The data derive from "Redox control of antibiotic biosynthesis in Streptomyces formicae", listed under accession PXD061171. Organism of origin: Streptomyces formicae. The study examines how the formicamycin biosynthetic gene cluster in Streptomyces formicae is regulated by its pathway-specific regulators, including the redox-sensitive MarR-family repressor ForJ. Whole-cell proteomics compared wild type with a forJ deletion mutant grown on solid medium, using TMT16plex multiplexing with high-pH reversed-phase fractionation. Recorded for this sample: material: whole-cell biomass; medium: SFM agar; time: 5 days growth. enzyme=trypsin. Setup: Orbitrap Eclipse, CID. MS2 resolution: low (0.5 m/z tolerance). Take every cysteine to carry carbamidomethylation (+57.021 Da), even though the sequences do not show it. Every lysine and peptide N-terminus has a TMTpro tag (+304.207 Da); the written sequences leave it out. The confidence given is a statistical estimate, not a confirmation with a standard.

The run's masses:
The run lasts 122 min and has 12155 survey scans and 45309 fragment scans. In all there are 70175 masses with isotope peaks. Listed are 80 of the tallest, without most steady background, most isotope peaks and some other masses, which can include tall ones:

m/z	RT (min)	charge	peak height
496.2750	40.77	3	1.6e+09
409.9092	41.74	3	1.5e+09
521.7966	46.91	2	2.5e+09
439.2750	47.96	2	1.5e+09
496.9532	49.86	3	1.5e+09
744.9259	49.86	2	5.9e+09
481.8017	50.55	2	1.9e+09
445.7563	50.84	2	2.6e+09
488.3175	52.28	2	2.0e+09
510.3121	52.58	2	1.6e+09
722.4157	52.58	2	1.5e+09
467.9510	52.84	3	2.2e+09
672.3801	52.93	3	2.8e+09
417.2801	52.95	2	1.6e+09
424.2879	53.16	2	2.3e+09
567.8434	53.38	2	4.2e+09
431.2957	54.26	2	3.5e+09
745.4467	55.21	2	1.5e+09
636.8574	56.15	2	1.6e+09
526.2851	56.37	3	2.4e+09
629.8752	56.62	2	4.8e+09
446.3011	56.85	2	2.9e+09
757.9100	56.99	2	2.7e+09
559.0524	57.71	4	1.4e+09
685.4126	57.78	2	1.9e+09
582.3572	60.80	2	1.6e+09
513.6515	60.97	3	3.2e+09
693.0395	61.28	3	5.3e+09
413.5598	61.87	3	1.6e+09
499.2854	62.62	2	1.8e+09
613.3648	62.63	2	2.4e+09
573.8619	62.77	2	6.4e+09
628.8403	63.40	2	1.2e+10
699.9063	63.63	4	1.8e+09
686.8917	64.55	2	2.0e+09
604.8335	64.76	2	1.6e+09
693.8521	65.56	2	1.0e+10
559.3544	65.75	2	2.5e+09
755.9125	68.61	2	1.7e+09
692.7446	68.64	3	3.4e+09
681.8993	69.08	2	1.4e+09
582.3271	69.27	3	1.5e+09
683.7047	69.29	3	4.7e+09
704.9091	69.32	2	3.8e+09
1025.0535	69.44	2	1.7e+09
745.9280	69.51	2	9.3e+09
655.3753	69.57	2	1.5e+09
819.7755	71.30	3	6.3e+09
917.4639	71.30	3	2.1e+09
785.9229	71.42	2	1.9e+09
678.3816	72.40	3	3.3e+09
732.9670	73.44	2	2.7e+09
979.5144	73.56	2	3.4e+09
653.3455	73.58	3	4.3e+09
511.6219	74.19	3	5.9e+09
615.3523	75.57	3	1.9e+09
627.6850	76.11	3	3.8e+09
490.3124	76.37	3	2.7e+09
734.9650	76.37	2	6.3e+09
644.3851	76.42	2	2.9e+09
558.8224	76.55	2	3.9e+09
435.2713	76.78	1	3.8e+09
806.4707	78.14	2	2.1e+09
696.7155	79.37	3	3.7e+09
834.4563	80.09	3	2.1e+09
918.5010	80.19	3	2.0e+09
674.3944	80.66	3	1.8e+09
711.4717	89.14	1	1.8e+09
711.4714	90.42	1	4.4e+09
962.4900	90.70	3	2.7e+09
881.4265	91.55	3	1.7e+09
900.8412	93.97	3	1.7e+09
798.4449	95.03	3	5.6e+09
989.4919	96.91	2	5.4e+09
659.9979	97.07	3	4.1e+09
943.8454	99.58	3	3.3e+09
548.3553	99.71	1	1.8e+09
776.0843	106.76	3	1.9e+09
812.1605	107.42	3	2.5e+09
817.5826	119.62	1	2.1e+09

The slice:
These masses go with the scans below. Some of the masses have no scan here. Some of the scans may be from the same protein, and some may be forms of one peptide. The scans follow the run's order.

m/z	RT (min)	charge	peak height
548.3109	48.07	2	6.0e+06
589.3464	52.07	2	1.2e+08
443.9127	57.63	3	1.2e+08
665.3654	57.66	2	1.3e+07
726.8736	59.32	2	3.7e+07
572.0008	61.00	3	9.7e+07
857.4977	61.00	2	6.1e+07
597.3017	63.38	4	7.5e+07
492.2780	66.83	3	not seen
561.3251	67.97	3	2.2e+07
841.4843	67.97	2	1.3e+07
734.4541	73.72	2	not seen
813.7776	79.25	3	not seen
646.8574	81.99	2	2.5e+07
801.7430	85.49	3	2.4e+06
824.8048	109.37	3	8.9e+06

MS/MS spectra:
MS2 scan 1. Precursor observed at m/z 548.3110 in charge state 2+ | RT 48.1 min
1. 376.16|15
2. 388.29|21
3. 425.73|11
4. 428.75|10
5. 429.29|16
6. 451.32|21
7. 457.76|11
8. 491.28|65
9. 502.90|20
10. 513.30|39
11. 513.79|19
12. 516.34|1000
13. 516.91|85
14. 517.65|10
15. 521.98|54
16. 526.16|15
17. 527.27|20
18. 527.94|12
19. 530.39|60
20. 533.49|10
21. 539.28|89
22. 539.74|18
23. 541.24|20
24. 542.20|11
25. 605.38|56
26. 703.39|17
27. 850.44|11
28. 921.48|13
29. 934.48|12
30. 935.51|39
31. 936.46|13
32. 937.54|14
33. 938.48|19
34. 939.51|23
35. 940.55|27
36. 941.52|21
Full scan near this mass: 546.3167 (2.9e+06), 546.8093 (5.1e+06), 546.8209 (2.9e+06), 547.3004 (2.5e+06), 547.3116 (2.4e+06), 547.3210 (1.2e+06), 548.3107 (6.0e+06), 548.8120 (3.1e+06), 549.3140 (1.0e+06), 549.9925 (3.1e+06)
Interpreted peaks:
539.28: prec-H2O++
491.28: b2
605.38: y5
Likeliest peptide: ADIVM[Oxidation]AR, 90%

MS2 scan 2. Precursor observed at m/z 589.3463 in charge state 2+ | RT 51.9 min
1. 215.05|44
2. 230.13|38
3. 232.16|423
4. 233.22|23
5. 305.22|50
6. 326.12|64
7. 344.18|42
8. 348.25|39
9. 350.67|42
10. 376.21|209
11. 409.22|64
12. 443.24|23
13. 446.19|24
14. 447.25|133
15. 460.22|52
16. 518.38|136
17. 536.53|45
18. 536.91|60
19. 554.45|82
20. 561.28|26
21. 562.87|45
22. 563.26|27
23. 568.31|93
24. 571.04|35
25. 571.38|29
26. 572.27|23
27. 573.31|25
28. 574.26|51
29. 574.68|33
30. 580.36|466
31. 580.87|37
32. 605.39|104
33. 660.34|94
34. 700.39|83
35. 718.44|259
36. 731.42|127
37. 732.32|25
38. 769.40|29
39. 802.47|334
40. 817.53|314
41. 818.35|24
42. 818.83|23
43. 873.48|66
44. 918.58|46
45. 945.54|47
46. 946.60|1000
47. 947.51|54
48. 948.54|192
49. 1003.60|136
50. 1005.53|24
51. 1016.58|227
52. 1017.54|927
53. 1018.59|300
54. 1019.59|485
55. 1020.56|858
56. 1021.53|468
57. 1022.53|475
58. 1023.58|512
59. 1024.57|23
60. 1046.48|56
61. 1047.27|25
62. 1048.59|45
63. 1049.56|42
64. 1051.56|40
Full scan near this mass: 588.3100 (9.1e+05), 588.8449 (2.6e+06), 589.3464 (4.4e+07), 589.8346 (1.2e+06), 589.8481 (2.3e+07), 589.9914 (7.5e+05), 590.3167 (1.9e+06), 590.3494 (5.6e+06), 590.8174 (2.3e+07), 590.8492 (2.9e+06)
Interpreted peaks:
946.60: b7
580.36: prec-H2O++
232.16: y2
802.47: y8
817.53: b6
718.44: b5
376.21: b1
518.38: b3
1003.60: b8
447.25: b2
731.42: y7
605.39: b4
660.34: y6
700.39: b5-H2O
947.51: b7 iso1
460.22: y4
918.58: a7
215.05: y2-NH3
344.18: y3-NH3
348.25: a1
732.32: y7 iso1
573.31: y5
818.35: b6 iso1
443.24: y4-NH3
Likeliest peptide: AAASIVEGR, 99%

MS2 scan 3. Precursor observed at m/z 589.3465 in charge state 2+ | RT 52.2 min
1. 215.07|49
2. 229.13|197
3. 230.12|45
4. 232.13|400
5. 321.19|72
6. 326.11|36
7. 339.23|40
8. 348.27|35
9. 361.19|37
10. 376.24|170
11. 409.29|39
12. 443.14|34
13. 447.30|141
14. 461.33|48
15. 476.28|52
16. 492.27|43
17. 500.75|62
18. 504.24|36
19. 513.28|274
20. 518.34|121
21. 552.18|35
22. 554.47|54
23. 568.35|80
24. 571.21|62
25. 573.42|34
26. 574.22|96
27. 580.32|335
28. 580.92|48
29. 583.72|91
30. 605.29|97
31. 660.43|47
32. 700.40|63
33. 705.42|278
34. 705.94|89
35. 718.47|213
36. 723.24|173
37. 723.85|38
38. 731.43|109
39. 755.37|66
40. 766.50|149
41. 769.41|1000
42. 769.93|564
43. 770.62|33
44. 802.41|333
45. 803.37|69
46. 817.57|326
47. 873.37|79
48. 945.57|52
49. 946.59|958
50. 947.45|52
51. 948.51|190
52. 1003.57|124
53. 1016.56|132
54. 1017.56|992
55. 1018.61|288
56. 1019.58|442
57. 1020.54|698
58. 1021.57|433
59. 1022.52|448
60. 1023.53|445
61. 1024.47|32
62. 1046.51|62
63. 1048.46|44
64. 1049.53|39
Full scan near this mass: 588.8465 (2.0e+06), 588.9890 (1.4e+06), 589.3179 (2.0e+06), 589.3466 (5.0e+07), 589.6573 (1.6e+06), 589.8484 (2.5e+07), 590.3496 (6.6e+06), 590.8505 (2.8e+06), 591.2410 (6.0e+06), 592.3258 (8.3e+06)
The same precursor as scan 2 and at about the same time. Recurring here: scan 2's b6, b7, b8, y2, y5, y6, y7 and y8.
Interpreted peaks:
946.59: b7
232.13: y2
580.32: prec-H2O++
802.41: y8
817.57: b6
718.47: b5
376.24: b1
447.30: b2
1003.57: b8
518.34: b3
731.43: y7
605.29: b4
803.37: y8 iso1
700.40: b5-H2O
947.45: b7 iso1
215.07: y2-NH3
660.43: y6
361.19: y3
348.27: a1
443.14: y4-NH3
573.42: y5
Likeliest peptide: AAASIVEGR, 99%

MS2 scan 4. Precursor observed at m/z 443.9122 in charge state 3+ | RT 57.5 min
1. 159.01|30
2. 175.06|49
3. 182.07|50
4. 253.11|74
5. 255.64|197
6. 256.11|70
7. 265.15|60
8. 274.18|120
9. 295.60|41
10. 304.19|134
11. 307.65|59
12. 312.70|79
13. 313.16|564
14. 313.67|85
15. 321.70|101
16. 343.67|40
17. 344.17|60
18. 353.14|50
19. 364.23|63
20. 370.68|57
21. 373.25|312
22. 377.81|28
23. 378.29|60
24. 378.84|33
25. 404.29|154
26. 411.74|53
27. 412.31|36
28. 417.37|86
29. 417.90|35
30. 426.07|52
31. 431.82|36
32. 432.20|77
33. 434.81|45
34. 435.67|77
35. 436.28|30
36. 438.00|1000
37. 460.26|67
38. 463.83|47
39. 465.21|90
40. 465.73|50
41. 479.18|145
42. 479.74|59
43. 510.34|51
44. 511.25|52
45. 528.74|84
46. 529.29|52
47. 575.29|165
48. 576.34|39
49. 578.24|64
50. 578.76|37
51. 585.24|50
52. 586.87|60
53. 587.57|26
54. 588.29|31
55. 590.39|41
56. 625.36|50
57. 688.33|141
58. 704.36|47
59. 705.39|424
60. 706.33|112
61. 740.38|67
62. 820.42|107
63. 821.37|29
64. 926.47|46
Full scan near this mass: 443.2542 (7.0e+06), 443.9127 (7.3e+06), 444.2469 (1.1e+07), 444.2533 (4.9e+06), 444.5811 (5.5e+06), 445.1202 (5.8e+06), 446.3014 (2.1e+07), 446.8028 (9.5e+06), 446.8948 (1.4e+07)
Interpreted peaks:
438.00: prec-H2O+++
313.16: y5++
705.39: b3
373.25: y3
255.64: y4++
404.29: b1
479.18: b5++
688.33: b3-NH3
274.18: y2
706.33: b3 iso1
820.42: b4
528.74: b6++
740.38: y6
370.68: y6++
510.34: y4
625.36: y5
175.06: y1
463.83: y7++
926.47: y7
590.39: b2
159.01: Imm-W
821.37: b4 iso1
Likeliest peptide: VWDDHVVR, 99%

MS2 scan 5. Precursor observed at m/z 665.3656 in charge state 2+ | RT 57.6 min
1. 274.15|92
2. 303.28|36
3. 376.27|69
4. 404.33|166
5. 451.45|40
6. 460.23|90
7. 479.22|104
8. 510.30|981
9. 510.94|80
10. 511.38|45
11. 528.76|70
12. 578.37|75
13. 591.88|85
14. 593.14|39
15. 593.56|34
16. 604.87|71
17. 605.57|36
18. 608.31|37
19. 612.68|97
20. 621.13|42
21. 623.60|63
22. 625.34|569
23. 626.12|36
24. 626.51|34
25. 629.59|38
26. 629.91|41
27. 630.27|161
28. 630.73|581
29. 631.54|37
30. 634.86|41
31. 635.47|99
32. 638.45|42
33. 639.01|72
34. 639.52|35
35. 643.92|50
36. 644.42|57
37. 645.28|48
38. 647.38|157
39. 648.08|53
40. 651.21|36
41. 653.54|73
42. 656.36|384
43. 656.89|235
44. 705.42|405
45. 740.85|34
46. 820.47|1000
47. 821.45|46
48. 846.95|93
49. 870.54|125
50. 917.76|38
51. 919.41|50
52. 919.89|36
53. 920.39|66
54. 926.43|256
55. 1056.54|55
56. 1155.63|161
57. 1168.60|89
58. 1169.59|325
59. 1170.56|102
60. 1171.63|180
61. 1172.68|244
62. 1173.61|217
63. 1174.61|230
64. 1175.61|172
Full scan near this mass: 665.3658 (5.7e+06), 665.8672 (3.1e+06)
The same neutral mass as scan 4, in a different charge state and at about the same time. Recurring here: scan 4's b1, b3, b4, b5++, y2, y4, y5 and y7.
Interpreted peaks:
820.47: b4
510.30: y4
625.34: y5
705.42: b3
656.36: prec-H2O++
926.43: y7
404.33: b1
1155.63: b7
479.22: b5++
274.15: y2
376.27: a1
1056.54: b6
821.45: b4 iso1
608.31: y5-NH3
Likeliest peptide: VWDDHVVR, 99%

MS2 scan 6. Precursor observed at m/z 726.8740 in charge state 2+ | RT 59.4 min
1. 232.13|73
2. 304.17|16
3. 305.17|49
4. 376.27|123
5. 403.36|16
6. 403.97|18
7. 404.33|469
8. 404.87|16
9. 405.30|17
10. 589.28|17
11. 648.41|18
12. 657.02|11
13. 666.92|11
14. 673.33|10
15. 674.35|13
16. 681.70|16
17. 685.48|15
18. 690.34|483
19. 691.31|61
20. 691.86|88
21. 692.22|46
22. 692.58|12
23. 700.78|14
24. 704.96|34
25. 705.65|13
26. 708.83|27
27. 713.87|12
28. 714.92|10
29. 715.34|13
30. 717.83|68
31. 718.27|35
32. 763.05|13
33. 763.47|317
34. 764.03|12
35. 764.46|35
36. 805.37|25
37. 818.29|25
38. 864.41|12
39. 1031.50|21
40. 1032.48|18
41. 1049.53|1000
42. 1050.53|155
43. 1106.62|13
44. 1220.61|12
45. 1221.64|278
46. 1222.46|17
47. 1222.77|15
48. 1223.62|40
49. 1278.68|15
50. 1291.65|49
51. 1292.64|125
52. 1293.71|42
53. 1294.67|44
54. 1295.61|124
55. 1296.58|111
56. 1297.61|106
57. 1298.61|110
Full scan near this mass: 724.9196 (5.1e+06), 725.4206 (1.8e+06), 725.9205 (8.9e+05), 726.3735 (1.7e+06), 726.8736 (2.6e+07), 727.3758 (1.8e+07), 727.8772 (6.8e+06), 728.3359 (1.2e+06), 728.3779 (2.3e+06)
Interpreted peaks:
1049.53: y10
690.34: y7
404.33: b1
763.47: b4
1221.64: b9
1050.53: y10 iso1
376.27: a1
232.13: y2
717.83: prec-H2O++
691.31: y7 iso1
805.37: y8
1031.50: y10-H2O
1222.46: b9 iso1
1278.68: b10
1106.62: b8
Likeliest peptide: VPFDTGGQDGR, 99%

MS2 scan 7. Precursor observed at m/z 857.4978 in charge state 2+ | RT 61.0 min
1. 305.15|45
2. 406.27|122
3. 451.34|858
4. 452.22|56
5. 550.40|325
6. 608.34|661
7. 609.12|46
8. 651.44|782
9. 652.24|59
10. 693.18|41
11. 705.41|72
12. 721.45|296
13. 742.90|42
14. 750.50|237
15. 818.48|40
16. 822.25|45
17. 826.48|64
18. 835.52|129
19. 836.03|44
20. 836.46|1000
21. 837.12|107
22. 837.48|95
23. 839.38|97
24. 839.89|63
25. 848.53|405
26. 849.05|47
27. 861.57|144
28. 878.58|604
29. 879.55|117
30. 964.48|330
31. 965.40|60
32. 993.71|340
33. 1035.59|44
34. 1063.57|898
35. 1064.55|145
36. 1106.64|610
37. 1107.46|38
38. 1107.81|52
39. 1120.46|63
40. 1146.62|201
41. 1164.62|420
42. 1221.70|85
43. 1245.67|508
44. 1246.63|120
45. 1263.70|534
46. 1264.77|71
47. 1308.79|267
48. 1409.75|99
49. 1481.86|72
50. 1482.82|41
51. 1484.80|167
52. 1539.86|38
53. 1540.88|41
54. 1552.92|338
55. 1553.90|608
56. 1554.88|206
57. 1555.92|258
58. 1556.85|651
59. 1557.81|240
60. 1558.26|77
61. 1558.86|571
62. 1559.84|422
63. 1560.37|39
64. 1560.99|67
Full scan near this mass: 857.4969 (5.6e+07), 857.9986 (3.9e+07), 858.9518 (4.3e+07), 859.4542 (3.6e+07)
Interpreted peaks:
836.46: b5
1063.57: b7
451.34: y1
651.44: y3
608.34: b3
1106.64: y7
878.58: y5
1263.70: b9
1245.67: b9-H2O
1164.62: b8
848.53: prec-H2O++
993.71: y6
964.48: b6
550.40: y2
721.45: b4
1308.79: y9
750.50: y4
1146.62: b8-H2O
1064.55: b7 iso1
861.57: y5-NH3
406.27: b1
879.55: y5 iso1
1221.70: y8
1264.77: b9 iso1
965.40: b6 iso1
452.22: y1 iso1
1035.59: a7
818.48: b5-H2O
1107.46: y7 iso1
Likeliest peptide: TSDIDQVTVK, 99%

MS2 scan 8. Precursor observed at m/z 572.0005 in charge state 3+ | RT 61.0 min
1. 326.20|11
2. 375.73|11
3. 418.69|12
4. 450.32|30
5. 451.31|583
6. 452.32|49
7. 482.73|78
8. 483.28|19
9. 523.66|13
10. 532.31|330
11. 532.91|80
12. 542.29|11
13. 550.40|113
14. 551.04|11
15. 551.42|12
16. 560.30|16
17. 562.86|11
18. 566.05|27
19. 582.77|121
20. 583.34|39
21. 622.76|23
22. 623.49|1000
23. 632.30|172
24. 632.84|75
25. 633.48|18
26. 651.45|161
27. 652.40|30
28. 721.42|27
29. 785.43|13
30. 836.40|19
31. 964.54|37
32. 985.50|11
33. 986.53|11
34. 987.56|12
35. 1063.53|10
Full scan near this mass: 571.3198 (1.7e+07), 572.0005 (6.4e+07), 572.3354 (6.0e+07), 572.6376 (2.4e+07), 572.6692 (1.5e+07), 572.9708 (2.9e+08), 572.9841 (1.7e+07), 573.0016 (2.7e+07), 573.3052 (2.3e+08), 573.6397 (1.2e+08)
The same neutral mass as scan 7, in a different charge state and at about the same time. Recurring here: scan 7's b4, b5, b6, b7, y1, y2 and y3.
Interpreted peaks:
623.49: b9-H2O++
451.31: y1
532.31: b7++
632.30: b9++
651.45: y3
582.77: b8++
550.40: y2
482.73: b6++
452.32: y1 iso1
964.54: b6
652.40: y3 iso1
566.05: prec-H2O+++
721.42: b4
836.40: b5
1063.53: b7
Likeliest peptide: TSDIDQVTVK, 99%

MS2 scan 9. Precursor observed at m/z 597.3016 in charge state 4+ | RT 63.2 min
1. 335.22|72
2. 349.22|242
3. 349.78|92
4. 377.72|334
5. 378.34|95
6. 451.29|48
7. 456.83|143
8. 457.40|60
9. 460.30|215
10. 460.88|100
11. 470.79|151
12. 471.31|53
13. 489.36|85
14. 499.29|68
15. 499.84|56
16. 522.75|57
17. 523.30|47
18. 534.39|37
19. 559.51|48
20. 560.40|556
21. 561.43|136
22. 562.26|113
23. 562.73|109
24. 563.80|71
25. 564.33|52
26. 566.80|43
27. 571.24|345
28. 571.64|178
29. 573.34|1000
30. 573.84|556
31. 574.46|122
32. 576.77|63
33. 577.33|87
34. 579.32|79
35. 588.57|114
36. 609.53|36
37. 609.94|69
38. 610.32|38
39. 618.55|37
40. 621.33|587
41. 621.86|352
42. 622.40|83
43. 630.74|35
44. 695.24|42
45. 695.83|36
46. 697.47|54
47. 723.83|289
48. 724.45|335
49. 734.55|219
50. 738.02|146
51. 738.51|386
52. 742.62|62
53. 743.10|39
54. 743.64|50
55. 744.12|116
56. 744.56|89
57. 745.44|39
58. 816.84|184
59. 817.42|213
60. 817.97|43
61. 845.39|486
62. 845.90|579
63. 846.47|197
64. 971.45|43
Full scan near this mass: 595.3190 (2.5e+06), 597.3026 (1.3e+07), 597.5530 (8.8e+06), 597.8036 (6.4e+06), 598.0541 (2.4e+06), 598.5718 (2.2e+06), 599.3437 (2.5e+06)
Interpreted peaks:
573.34: y10++
621.33: b9++
560.40: b3
845.39: y15++
377.72: b5++
723.83: y13++
349.22: b4++
734.55: b11++
460.30: y8++
816.84: y14++
470.79: b6++
561.43: b3 iso1
489.36: b2
499.29: b7++
697.47: b4
695.24: y12++
534.39: y4
630.74: y11++
Likeliest peptide: ALAHGWGEDPEAASRPFDR, 99%

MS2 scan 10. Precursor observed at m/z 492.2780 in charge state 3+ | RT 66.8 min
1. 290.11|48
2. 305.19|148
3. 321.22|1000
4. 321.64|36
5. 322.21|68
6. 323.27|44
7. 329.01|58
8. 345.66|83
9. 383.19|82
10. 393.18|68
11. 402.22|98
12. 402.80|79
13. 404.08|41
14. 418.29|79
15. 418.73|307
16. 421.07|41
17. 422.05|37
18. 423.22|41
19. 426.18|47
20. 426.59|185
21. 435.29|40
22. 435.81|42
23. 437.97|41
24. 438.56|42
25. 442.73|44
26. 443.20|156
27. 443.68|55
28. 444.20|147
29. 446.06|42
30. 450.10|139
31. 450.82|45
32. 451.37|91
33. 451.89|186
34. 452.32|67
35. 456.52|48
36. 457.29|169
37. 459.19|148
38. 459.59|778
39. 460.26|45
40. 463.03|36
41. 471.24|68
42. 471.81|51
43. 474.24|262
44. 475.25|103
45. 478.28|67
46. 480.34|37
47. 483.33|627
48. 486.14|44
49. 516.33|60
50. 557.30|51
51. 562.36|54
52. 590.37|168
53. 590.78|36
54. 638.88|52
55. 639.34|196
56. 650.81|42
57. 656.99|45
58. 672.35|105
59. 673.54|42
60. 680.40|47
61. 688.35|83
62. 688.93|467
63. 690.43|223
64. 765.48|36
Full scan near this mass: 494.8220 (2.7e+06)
Interpreted peaks:
459.59: b6++
690.43: b4
457.29: y8++
672.35: y6
402.22: b5++
562.36: b3
673.54: y6 iso1
435.29: a2
Likeliest peptide: GTVQLDLDPGR, 90%

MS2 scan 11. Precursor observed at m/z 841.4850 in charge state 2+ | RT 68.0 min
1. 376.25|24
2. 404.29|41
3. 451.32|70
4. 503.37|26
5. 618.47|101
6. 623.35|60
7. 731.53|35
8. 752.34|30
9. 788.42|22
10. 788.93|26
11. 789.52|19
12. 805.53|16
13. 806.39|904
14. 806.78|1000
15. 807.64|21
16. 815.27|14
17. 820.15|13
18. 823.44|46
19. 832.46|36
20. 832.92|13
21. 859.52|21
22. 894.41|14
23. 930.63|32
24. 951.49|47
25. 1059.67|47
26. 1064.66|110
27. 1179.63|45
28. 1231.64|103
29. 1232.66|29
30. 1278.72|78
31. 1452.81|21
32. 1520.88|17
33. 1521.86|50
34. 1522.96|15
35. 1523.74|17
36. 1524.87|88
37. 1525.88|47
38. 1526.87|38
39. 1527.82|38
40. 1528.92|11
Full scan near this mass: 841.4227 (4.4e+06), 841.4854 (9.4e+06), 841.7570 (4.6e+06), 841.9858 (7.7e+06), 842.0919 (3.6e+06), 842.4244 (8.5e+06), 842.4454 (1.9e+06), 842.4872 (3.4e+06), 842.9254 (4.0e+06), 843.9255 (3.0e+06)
Interpreted peaks:
806.39: y5-NH3
1064.66: y8
1231.64: b10
618.47: b3
1278.72: y10
451.32: y1
623.35: y3
951.49: y7
1059.67: b8
823.44: y5
1179.63: y9
404.29: b1
832.46: prec-H2O++
731.53: b4
930.63: b7
752.34: y4
1232.66: b10 iso1
503.37: b2
376.25: a1
788.42: b5
859.52: b6
805.53: y5-H2O
Likeliest peptide: VVDLGAAEGDK, 99%

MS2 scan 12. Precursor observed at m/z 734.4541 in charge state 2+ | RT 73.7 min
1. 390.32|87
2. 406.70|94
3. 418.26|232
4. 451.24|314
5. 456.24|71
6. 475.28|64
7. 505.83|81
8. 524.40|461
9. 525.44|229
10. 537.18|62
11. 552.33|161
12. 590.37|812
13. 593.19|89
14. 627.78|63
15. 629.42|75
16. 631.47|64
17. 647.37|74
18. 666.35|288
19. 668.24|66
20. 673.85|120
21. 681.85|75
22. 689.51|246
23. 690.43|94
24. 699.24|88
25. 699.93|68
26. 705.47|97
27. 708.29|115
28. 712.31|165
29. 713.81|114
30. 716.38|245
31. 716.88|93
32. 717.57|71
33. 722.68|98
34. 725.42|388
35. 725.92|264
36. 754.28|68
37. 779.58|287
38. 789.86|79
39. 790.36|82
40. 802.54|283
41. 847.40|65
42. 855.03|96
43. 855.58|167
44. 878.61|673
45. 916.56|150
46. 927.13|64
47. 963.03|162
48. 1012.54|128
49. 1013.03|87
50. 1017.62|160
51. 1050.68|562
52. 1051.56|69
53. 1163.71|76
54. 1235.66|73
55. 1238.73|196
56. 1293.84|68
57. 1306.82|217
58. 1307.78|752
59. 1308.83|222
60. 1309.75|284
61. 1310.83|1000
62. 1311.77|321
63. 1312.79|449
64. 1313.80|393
Interpreted peaks:
590.37: b3
878.61: y5
1050.68: y7
725.42: prec-H2O++
451.24: y1
666.35: y3
779.58: y4
802.54: b5
689.51: b4
418.26: b1
552.33: y2
1017.62: b7
916.56: b6
690.43: b4 iso1
390.32: a1 or y4++
1051.56: y7 iso1
475.28: b2
Likeliest peptide: LGDVLNTK, 99%

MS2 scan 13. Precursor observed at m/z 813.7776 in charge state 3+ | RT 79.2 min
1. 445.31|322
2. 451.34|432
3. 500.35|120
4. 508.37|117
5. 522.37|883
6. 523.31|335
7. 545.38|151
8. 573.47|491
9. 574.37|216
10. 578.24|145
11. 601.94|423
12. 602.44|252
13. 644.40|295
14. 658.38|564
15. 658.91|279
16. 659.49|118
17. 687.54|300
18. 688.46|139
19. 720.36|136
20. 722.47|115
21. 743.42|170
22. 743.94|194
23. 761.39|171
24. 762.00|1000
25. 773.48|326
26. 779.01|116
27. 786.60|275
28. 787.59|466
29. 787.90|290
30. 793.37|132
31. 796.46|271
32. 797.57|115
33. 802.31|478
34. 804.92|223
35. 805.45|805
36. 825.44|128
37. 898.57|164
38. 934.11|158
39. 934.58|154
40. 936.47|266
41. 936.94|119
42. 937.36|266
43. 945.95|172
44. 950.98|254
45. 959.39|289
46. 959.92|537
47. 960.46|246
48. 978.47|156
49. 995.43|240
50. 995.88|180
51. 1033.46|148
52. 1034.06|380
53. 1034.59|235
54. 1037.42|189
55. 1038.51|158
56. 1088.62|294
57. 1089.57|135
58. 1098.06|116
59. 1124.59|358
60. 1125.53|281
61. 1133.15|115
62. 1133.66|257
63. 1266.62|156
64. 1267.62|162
Interpreted peaks:
658.38: b12++
573.47: y5
601.94: b11++
1034.06: b19++
1124.59: y10
773.48: y7
445.31: y4
687.54: b4
644.40: y6
1088.62: b9 or b20-H2O++
1125.53: y10 iso1
786.60: b5
936.47: y8
1037.42: y9
898.57: b16++
1038.51: y9 iso1
688.46: b4 iso1
1133.15: b21++
Likeliest peptide: VAVIVSSGAGGLSTYEAQAQAR, 99%

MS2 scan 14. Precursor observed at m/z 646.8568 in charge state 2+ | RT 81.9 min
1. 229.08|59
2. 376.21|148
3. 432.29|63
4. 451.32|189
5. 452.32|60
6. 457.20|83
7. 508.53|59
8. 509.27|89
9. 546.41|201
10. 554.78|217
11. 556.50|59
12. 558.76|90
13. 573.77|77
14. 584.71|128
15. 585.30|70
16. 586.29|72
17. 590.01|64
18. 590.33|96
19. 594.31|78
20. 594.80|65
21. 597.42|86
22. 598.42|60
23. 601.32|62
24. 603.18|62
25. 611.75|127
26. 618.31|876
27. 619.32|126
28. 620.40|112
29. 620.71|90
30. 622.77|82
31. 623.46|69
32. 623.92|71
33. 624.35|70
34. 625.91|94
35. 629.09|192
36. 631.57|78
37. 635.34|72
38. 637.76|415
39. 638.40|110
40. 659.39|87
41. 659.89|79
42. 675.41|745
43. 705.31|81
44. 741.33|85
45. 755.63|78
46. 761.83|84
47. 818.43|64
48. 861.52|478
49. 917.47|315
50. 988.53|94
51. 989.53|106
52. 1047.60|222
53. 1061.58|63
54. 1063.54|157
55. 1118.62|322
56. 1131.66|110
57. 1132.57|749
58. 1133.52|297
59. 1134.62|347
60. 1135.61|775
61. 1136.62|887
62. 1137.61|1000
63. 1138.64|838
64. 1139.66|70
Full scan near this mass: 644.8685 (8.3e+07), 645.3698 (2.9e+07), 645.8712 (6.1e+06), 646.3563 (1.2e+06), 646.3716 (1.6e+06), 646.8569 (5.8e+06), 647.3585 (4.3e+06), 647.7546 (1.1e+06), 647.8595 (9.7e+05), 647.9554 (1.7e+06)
Interpreted peaks:
618.31: y4
675.41: b4
861.52: b5
637.76: prec-H2O++
1118.62: b7
917.47: y7
1047.60: b6
546.41: b3
376.21: b1
619.32: y4 iso1
432.29: y3
601.32: y4-NH3
229.08: y2-NH3
Likeliest peptide: AGLEWWAR, 99%

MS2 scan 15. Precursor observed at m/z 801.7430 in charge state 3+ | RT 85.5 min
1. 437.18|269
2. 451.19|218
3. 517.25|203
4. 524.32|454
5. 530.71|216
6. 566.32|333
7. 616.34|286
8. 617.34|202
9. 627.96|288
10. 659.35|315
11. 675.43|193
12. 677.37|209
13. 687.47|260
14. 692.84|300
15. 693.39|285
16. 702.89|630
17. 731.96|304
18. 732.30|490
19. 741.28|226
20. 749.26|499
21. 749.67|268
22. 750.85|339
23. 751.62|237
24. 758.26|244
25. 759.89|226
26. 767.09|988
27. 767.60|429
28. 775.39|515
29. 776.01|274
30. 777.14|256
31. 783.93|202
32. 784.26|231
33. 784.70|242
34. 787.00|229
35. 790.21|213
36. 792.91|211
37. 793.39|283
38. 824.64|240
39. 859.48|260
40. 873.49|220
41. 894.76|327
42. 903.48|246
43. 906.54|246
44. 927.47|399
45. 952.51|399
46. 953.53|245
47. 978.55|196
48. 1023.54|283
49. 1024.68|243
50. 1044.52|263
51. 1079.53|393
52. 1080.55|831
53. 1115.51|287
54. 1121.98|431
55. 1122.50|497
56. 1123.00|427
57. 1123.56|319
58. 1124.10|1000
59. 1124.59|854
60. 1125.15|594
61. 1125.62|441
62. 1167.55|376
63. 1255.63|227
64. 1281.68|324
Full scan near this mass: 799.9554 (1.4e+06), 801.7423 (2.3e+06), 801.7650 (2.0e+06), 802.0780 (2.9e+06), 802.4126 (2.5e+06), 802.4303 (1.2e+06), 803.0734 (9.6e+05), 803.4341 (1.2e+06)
Interpreted peaks:
749.26: y16++
952.51: y10
1079.53: b20++
894.76: b16++
627.96: y13++
1115.51: b21++
616.34: y6
793.39: b5
1023.54: y11
687.47: y7
906.54: b6
953.53: y10 iso1
824.64: y8
517.25: y5
Likeliest peptide: GWSSAIATACAAGAHAVAEAAR, 99%

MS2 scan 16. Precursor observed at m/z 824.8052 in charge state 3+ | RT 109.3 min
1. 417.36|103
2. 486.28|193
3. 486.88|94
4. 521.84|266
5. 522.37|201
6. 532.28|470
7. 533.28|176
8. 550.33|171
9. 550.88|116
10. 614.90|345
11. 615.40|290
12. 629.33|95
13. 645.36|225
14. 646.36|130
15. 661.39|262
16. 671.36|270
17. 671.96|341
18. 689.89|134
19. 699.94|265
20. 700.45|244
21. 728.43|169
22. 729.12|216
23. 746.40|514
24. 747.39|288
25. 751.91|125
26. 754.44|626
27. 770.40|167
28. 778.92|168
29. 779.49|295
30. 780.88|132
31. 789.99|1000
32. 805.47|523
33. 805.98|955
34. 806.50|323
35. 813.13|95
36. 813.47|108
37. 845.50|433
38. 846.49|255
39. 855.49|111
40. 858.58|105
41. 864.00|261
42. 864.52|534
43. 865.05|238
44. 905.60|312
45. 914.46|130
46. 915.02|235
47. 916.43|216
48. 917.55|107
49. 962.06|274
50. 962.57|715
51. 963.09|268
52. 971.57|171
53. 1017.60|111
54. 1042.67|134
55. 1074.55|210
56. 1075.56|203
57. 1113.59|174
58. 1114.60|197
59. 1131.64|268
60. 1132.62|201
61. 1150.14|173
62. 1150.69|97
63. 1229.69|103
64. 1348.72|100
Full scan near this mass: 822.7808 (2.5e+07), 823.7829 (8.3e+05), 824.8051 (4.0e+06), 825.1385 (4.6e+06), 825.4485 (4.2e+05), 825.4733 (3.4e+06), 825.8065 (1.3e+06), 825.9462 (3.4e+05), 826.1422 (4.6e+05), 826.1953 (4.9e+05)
Interpreted peaks:
805.47: b15-H2O++
746.40: y6
532.28: y4
845.50: y7
905.60: b17-H2O++
747.39: y6 iso1
671.36: b11++
1131.64: y11
699.94: b12++
864.00: b16++
846.49: y7 iso1
645.36: y5
916.43: y8
1074.55: y10
1132.62: y11 iso1
533.28: y4 iso1
971.57: b7
728.43: b13++ or y6-H2O
778.92: b14++
1042.67: b8
914.46: b17++
1017.60: y9
917.55: y8 iso1
858.58: b6
417.36: y3
Likeliest peptide: LGLAAQLAGELGGTAVTLDELR, 99%

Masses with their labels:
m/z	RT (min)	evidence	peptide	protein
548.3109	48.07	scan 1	ADIVM[Oxidation]AR	Mg-protoporphyrin IX chelatase (A0A291Q5L9)
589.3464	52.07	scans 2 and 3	AAASIVEGR	leuC
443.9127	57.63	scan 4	VWDDHVVR	leuC
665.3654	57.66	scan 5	VWDDHVVR	leuC
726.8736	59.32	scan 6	VPFDTGGQDGR	Protein YobA (A0A291QBC0)
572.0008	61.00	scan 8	TSDIDQVTVK	Protein YobA (A0A291QBC0)
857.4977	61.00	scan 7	TSDIDQVTVK	Protein YobA (A0A291QBC0)
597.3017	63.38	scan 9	ALAHGWGEDPEAASRPFDR	3-oxoacyl-[acyl-carrier-protein] synthase 2 (A0A291QJQ2)
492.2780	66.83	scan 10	GTVQLDLDPGR	Protein YobA (A0A291QBC0)
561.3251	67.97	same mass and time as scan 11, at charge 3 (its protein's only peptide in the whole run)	VVDLGAAEGDK	TetR/AcrR family transcriptional regulator (A0ABY3WT36) (rests on one peptide)
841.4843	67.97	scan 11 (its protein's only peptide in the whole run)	VVDLGAAEGDK	TetR/AcrR family transcriptional regulator (A0ABY3WT36) (rests on one peptide)
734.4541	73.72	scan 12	LGDVLNTK	Protein YobA (A0A291QBC0)
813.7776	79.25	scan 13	VAVIVSSGAGGLSTYEAQAQAR	3-oxoacyl-[acyl-carrier-protein] synthase 2 (A0A291QJQ2)
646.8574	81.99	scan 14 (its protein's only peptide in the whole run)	AGLEWWAR	HTH tetR-type domain-containing protein (A0A291QAQ8) (rests on one peptide)
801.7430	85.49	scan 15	GWSSAIATACAAGAHAVAEAAR	3-oxoacyl-[acyl-carrier-protein] synthase 2 (A0A291QJQ2)
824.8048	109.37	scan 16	LGLAAQLAGELGGTAVTLDELR	Mg-protoporphyrin IX chelatase (A0A291Q5L9)

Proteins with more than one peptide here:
- Scans 1 and 16: 2 peptides of Mg-protoporphyrin IX chelatase (KY5_1769, A0A291Q5L9). These scans cover residues 276-282 and 653-674 of its 696 residues.
- Scans 2, 3, 4 and 5: 2 peptides of 3-isopropylmalate dehydratase large subunit (leuC, A0A291QGR0). These scans cover residues 9-16 and 357-365 of its 474 residues.
- Scans 6, 7, 8, 10 and 12: 4 peptides of Protein YobA (KY5_3983, A0A291QBC0). These scans cover residues 237-244, 542-563 and 633-642 of its 648 residues.
- Scans 9, 13 and 15: 3 peptides of 3-oxoacyl-[acyl-carrier-protein] synthase 2 (KY5_6718, A0A291QJQ2). These scans cover residues 106-127, 160-181 and 213-231 of its 422 residues.